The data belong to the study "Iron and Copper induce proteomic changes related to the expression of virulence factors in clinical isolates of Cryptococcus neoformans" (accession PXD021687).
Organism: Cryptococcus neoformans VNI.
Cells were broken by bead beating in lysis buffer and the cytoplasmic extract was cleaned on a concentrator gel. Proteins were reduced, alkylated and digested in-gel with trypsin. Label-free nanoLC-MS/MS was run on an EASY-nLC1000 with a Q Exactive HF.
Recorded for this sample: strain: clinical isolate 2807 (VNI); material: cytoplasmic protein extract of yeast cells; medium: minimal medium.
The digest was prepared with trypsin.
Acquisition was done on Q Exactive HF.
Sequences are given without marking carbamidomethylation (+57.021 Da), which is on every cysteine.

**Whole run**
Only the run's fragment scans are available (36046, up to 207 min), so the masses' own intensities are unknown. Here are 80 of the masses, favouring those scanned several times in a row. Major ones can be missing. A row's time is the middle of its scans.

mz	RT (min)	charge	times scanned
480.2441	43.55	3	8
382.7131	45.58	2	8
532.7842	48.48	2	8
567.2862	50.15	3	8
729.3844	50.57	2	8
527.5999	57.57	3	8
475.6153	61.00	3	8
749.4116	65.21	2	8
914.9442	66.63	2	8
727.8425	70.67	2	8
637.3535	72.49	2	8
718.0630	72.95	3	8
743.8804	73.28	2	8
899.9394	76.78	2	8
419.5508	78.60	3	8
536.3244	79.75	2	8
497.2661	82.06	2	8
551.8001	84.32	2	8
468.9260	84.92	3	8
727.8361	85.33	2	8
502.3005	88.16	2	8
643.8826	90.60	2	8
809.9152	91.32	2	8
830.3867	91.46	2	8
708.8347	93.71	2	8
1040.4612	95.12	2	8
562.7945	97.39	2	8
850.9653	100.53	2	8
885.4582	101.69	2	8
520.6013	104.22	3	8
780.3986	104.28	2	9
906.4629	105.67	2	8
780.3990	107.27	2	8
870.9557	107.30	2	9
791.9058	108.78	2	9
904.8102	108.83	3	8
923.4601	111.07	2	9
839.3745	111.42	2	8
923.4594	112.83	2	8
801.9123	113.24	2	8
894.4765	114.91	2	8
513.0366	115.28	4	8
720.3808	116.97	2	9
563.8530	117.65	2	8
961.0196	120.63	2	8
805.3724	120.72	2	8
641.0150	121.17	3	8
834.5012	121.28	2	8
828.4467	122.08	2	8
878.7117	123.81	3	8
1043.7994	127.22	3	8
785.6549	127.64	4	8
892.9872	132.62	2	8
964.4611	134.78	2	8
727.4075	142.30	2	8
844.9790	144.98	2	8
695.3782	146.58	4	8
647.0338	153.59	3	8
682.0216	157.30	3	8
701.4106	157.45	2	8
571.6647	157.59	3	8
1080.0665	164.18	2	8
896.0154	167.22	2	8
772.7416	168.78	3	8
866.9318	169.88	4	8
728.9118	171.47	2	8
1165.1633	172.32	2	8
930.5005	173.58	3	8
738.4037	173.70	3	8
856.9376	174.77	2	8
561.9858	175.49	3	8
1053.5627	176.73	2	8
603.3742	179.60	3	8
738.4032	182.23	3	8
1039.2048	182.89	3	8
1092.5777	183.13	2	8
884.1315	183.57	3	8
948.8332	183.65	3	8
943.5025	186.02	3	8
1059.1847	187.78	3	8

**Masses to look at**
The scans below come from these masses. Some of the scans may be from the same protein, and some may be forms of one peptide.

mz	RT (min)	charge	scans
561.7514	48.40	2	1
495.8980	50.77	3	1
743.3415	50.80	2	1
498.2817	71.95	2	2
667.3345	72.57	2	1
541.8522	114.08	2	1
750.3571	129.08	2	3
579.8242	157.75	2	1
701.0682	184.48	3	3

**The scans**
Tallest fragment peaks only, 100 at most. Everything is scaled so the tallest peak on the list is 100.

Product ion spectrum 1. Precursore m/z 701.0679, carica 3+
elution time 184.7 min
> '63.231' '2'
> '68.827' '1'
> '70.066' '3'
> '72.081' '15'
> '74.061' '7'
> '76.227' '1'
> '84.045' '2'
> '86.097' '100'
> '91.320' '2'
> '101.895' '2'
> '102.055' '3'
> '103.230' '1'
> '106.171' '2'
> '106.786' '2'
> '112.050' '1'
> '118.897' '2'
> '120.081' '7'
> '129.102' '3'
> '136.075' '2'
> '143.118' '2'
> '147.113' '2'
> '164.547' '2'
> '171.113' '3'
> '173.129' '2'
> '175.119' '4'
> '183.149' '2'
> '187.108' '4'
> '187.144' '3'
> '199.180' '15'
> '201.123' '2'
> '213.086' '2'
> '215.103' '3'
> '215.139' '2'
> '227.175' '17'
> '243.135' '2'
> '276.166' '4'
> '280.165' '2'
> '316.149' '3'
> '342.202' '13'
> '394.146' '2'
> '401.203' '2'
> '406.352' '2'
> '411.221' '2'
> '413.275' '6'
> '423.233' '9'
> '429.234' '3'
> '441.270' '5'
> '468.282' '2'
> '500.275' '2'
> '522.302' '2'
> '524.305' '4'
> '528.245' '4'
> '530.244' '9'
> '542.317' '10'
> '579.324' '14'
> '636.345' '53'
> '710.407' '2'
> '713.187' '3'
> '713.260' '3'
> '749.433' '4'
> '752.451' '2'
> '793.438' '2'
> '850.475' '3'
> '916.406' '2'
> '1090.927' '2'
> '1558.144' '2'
Ions assigned: none made
Potential peptides: unknown

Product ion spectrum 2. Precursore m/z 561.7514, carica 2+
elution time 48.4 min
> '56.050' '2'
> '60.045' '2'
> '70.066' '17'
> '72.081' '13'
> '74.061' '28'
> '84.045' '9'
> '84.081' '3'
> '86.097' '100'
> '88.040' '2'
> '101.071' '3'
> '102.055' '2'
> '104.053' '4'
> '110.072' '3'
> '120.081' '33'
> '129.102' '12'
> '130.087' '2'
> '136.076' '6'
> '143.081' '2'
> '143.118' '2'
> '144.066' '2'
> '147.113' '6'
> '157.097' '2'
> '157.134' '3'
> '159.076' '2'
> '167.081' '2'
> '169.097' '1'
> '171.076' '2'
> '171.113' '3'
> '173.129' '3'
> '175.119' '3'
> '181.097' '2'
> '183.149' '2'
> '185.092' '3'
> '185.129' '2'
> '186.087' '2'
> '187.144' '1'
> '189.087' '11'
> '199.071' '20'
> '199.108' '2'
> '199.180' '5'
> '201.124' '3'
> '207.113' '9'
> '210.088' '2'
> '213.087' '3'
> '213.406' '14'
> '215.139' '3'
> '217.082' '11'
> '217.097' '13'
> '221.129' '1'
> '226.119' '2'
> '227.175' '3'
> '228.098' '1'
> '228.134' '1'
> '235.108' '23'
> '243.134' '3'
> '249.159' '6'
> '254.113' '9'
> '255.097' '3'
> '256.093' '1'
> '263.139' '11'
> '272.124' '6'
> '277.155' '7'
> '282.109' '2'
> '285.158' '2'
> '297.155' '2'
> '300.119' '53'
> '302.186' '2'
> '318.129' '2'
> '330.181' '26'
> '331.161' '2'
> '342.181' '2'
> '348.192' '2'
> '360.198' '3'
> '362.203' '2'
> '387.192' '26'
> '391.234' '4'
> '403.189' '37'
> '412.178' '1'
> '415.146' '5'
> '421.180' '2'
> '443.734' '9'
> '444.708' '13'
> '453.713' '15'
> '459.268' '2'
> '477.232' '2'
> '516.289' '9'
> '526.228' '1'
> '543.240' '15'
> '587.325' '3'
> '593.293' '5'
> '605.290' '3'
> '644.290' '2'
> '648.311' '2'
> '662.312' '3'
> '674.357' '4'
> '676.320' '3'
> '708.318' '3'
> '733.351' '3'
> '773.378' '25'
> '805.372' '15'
Ions assigned:
y2	263.139
y3	391.234
y5	593.293
y6	708.318
y7	805.372
y7 2+	403.189
y8 2+	453.713
b2	217.082
b3	318.129
y8-H2O 2+	444.708
b2-H2O	199.071
b3-H2O	300.119
a1	88.040
a2	189.087
SDK internal	331.161
PDSD internal	415.146
PDSDK internal	543.240
S immonium	60.045
P immonium	70.066
T immonium	74.061
K-NH3 immonium	84.081
F immonium	120.081
Potential peptides:
1) DTTPDSDKPF, probability 99%
Source protein: Ubiquinol-cytochrome c reductase subunit 10 (CNAG_05069, J9VJD2)

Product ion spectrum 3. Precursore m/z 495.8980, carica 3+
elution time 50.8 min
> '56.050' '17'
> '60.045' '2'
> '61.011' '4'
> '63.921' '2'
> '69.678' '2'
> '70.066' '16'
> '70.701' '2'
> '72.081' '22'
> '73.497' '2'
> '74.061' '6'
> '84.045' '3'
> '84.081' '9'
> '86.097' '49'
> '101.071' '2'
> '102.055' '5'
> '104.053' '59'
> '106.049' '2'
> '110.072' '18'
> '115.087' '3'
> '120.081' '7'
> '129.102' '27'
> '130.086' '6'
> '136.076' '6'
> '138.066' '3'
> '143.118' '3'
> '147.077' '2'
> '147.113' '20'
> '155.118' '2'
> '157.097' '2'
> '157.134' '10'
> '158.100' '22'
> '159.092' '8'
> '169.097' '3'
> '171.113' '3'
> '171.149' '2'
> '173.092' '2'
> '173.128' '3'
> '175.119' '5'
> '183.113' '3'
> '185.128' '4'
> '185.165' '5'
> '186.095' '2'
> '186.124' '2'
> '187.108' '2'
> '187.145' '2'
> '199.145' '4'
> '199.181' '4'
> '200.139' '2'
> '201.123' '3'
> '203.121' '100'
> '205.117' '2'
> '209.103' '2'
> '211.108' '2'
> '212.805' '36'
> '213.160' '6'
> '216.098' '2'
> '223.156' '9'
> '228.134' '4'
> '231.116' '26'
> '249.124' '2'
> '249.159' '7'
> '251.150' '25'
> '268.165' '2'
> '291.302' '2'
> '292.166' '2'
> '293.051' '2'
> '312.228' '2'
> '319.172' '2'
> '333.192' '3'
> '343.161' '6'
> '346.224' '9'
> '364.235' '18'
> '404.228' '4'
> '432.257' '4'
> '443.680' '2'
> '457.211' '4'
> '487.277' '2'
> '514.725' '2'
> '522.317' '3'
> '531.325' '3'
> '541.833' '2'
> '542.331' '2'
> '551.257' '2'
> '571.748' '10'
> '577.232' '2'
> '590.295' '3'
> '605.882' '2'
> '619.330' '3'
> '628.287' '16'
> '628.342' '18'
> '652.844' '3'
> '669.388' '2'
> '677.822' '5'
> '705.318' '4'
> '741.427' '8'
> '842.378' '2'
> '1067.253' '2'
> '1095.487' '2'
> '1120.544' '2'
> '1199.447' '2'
Ions assigned:
y1	147.113
y1 2+	74.061
y2	333.192
y3	404.228
y5	590.295
y6	705.318
y7	842.378
y8 2+	457.211
y9 2+	514.725
y10 2+	571.748
y11 2+	628.287
y12 2+	677.822
b2	231.116
y1-H2O	129.102
y1-NH3	130.086
a2	203.121
VL-CO internal	185.165
LN-CO internal	200.139
AH internal	209.103
VL internal	213.160
LN internal	228.134
LND internal	343.161
V immonium	72.081
E-H2O immonium	84.045
K-NH3 immonium	84.081
L/I immonium	86.097
E immonium	102.055
M immonium	104.053
H immonium	110.072
W immonium	159.092
Potential peptides:
1) MVLNDAHDGEAWK, probability 99%
Source protein: Dolichyl-phosphate-mannose--protein mannosyltransferase (CNAG_00996, J9VNY5)

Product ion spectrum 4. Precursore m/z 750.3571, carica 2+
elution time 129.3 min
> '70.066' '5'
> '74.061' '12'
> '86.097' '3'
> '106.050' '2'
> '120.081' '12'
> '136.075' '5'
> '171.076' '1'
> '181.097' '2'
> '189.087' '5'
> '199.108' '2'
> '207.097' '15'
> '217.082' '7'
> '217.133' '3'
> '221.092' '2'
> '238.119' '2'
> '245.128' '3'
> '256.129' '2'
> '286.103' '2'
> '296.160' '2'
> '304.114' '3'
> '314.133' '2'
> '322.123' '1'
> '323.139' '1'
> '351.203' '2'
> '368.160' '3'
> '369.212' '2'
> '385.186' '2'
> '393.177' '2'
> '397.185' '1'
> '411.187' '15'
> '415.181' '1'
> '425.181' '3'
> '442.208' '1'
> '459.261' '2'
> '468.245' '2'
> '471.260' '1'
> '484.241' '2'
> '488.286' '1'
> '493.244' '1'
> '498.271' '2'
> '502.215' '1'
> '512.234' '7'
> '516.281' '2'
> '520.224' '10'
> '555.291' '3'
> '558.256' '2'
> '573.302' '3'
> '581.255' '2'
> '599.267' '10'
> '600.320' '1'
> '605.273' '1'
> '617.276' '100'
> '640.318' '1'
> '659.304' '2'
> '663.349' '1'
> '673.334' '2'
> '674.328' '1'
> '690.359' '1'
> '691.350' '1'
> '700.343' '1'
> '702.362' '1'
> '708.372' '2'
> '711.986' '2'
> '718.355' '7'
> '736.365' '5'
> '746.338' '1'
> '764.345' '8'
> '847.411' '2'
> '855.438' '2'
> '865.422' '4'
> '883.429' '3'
Ions assigned: none made
Potential peptides: unidentified

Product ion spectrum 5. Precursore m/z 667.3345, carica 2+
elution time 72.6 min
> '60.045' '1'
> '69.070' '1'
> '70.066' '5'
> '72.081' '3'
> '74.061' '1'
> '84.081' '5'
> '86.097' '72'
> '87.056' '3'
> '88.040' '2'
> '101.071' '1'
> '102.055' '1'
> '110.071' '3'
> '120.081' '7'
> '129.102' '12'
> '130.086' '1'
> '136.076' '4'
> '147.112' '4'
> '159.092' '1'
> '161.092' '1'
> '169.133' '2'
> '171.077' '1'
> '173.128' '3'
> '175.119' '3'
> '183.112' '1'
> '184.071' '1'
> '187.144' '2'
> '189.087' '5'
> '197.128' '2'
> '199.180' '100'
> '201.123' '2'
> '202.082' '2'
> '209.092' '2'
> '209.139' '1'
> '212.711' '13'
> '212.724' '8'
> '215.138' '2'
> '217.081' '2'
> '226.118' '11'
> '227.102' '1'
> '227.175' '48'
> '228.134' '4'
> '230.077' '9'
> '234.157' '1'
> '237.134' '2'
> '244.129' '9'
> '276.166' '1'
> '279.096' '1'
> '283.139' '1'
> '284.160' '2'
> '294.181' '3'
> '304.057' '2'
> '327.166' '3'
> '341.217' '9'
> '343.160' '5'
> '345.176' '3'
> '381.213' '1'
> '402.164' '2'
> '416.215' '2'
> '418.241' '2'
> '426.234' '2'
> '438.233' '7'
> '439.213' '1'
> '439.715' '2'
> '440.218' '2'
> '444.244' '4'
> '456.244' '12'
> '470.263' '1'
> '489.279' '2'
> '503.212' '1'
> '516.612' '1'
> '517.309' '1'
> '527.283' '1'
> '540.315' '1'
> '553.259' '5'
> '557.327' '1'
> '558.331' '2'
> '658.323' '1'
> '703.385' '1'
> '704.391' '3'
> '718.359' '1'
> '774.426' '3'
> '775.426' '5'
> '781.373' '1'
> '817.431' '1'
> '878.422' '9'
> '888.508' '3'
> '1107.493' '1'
Ions assigned: none made
Potential peptides: unknown
A peptide near this m/z would explain some peaks: DKTVIAWQLTR, charge 2, m/z 665.88; its peaks: y1 175.119, b2 244.129, y2 276.166, b3 345.176, b4 444.244, y4 517.309, b5 557.327, y5 703.385, y6 774.426

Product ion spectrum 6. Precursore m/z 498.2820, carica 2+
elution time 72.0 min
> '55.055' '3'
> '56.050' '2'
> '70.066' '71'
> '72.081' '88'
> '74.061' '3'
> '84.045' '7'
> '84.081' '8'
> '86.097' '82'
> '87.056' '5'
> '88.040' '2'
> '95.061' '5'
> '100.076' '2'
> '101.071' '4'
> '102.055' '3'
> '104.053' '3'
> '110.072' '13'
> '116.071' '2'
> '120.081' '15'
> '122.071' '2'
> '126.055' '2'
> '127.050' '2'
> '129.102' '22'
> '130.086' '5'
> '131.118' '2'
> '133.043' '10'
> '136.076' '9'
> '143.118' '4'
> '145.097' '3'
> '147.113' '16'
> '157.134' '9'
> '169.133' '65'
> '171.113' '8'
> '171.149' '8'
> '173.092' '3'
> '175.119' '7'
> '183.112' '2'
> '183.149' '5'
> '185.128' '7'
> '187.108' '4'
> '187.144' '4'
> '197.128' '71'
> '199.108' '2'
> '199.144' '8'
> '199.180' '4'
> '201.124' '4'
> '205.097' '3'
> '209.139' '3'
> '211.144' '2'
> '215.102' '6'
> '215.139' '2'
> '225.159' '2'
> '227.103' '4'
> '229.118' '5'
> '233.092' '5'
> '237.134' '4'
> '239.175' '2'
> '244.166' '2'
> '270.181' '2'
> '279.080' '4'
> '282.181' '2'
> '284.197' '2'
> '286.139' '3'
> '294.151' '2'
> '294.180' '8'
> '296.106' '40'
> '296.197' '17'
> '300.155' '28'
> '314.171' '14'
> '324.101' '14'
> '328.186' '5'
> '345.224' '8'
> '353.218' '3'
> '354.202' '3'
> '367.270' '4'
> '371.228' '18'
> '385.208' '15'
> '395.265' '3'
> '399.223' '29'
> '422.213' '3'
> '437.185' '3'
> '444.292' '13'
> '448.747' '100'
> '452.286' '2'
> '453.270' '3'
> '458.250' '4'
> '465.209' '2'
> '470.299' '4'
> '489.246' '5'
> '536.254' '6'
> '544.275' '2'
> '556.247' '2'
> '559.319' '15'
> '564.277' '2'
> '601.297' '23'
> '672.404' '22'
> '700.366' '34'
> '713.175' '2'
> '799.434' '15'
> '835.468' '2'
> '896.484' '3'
Ions assigned:
y1	147.113
y2	294.180
y4	544.275
y5	601.297
y6	700.366
y7	799.434
y8	896.484
y8 2+	448.747
b2	197.128
b3	296.197
b4	395.265
b5	452.286
y1-H2O	129.102
y1-NH3	130.086
a2	169.133
a4	367.270
VV-CO internal	171.149
VV internal	199.144
PVVG internal	353.218
P immonium	70.066
V immonium	72.081
K-NH3 immonium	84.081
F immonium	120.081
Y immonium	136.076
Potential peptides:
1) VPVVGSYFK, probability 99%
Source protein: Ubiquinol-cytochrome c reductase subunit 10 (CNAG_05069, J9VJD2)
Looks chimeric with: CYLDVGLR, charge 2, m/z 498.25; its peaks: y1 175.119, b2 324.101, y3 345.224, b3 437.185, y4 444.292, y5 559.319, y6 672.404, y7 835.468

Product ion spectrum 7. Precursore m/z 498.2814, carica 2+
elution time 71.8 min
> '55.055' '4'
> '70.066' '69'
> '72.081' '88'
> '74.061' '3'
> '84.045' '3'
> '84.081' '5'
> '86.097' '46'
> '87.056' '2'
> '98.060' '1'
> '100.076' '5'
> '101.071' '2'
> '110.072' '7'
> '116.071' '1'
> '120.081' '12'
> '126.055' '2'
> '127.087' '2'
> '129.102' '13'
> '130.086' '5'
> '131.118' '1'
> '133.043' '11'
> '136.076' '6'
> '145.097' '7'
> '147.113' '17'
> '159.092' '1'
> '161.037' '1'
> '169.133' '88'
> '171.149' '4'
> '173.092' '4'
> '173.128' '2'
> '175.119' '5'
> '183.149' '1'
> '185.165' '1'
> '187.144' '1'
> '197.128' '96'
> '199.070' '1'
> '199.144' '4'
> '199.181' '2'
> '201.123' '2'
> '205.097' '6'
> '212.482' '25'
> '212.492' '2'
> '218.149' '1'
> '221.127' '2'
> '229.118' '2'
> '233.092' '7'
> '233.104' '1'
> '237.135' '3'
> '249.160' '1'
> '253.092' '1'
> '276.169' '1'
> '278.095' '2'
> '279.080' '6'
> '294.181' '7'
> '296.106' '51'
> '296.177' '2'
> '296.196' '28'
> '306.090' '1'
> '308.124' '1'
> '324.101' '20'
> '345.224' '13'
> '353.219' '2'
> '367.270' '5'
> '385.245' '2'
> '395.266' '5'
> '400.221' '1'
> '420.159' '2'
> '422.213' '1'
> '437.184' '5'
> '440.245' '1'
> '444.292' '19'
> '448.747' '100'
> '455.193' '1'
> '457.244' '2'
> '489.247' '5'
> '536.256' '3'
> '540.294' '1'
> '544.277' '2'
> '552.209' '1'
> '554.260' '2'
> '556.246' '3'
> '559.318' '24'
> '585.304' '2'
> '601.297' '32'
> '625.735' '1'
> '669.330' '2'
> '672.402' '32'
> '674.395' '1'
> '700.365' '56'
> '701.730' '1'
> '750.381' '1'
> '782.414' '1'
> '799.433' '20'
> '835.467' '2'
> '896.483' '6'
The same precursor as scan 6 and at about the same time. Shared peaks include scan 6's y1, y2, y4, y5, y6, y7, y8 and y8 2+.
Ions assigned:
y1	147.113
y2	294.181
y3	457.244
y4	544.277
y5	601.297
y6	700.365
y7	799.433
y7 2+	400.221
y8	896.483
y8 2+	448.747
b2	197.128
b3	296.196
b4	395.266
y1-H2O	129.102
y1-NH3	130.086
y2-H2O	276.169
y7-NH3	782.414
a2	169.133
a4	367.270
VV-CO internal	171.149
VV internal	199.144
GSY internal	308.124
PVVG internal	353.219
GSYF internal	455.193
P immonium	70.066
V immonium	72.081
K-NH3 immonium	84.081
F immonium	120.081
Y immonium	136.076
Potential peptides:
1) VPVVGSYFK, probability 99%
Source protein: Ubiquinol-cytochrome c reductase subunit 10 (CNAG_05069, J9VJD2)
Looks chimeric with: CYLDVGLR, charge 2, m/z 498.25; its peaks: y1 175.119, b2 324.101, y3 345.224, b3 437.184, y4 444.292, b4 552.209, y5 559.318, y6 672.402, y7 835.467

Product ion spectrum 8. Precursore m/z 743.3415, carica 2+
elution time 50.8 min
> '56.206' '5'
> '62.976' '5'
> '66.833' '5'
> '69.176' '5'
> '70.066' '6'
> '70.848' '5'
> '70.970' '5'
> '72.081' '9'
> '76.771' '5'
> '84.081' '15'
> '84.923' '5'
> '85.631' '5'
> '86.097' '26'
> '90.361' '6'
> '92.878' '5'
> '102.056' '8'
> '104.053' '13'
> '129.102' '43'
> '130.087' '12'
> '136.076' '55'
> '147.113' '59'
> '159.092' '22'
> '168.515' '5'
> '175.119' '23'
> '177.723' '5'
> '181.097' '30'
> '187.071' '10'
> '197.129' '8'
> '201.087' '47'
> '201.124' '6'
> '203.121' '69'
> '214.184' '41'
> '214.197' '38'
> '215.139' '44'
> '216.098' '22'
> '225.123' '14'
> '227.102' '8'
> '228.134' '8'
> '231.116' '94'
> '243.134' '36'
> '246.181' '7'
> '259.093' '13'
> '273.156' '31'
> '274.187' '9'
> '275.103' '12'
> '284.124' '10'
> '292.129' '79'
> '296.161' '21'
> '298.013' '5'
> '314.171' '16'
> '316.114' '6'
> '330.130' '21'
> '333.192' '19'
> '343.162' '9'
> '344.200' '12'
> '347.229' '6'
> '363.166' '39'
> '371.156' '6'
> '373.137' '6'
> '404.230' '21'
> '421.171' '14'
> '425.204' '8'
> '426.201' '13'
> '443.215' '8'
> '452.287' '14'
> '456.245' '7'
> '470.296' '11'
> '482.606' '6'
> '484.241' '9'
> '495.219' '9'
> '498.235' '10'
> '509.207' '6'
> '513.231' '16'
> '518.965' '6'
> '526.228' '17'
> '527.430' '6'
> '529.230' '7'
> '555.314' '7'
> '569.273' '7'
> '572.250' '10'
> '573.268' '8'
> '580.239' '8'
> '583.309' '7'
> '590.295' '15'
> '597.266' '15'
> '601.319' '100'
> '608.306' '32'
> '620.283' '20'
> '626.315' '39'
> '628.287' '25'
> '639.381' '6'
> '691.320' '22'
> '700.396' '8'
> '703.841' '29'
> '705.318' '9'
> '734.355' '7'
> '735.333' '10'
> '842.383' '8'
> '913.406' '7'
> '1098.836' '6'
Same neutral mass as scan 3, in a different charge state and at about the same time. Shared peaks include scan 3's b2, y1, y2, y3, y5, y6, y7 and y11 2+.
Ions assigned:
y1	147.113
y2	333.192
y3	404.230
y5	590.295
y6	705.318
y7	842.383
y8	913.406
y11 2+	628.287
b2	231.116
b3	344.200
b5	573.268
y1-H2O	129.102
y1-NH3	130.087
a2	203.121
LND internal	343.162
DGEA internal	373.137
V immonium	72.081
K-NH3 immonium	84.081
L/I immonium	86.097
E immonium	102.056
M immonium	104.053
W immonium	159.092
Potential peptides:
1) MVLNDAHDGEAWK, probability 99%
Source protein: Dolichyl-phosphate-mannose--protein mannosyltransferase (CNAG_00996, J9VNY5)
Looks chimeric with: ELAEEGYAGCEVR, charge 2, m/z 741.83; its peaks: y1 175.119, b2 243.134, y2 274.187, b3 314.171, b4 443.215, y5 620.283, y6 691.320

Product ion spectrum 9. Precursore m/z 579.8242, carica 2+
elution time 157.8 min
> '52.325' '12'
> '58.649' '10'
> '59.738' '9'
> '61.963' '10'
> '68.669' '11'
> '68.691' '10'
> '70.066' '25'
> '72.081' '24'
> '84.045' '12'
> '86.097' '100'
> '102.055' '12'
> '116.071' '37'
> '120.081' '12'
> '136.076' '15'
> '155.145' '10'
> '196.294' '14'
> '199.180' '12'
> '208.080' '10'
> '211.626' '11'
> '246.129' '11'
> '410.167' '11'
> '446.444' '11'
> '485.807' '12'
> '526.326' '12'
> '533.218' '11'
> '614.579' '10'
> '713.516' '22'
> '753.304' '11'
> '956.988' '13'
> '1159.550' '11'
Ions assigned: none made
Potential peptides: no reliable match

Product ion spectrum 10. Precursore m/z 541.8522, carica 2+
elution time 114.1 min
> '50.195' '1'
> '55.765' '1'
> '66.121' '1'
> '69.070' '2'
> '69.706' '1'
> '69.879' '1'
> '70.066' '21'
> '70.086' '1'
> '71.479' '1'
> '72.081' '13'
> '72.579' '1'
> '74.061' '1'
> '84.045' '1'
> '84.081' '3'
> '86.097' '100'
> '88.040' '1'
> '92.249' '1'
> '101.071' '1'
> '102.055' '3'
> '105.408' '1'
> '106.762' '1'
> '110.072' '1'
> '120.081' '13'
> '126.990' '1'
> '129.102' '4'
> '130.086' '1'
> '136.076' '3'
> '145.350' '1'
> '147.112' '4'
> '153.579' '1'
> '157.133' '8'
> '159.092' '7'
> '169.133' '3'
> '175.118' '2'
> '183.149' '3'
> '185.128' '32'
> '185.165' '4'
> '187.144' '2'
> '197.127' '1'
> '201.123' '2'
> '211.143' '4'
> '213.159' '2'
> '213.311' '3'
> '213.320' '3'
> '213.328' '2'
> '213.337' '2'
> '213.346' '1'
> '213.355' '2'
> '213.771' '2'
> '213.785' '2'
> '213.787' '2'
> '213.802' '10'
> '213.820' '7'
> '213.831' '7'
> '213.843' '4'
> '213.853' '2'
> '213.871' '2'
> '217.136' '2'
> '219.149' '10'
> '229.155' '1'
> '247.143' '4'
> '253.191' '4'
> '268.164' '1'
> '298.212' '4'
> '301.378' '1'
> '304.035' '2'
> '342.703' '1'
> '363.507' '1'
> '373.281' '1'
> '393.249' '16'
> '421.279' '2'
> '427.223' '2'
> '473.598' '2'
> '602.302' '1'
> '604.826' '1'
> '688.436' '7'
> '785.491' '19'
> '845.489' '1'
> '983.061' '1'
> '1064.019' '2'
Ions assigned:
y1	147.112
y6	688.436
y7	785.491
y7 2+	393.249
b2	185.128
b3	298.212
y1-H2O	129.102
y1-NH3	130.086
y2-NH3	201.123
a2	157.133
IP-CO internal	183.149
IP internal	211.143
IPPI internal	421.279
P immonium	70.066
K-NH3 immonium	84.081
L/I immonium	86.097
F immonium	120.081
Potential peptides:
1) LAIPPILFAK, probability 30%
Source protein: Mitochondrial protein (CNAG_04757, J9W0B4), if the peptide is right

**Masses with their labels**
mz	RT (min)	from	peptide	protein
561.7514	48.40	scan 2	DTTPDSDKPF	Ubiquinol-cytochrome c reductase subunit 10 (J9VJD2)
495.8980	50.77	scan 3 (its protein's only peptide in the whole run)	MVLNDAHDGEAWK	Dolichyl-phosphate-mannose--protein mannosyltransferase (J9VNY5) (rests on one peptide)
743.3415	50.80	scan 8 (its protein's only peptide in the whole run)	MVLNDAHDGEAWK	Dolichyl-phosphate-mannose--protein mannosyltransferase (J9VNY5) (rests on one peptide)
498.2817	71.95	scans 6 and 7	VPVVGSYFK	Ubiquinol-cytochrome c reductase subunit 10 (J9VJD2)
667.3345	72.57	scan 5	unknown	-
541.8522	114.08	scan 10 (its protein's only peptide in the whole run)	LAIPPILFAK (only a guess)	Mitochondrial protein (J9W0B4), if the peptide is right (rests on one peptide)
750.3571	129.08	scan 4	unknown	-
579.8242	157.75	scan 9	unknown	-
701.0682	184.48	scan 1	unknown	-

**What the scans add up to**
- Scans 2, 6 and 7: 2 peptides of Ubiquinol-cytochrome c reductase subunit 10 (CNAG_05069, J9VJD2). These scans cover residues 56-74 of its 74 residues.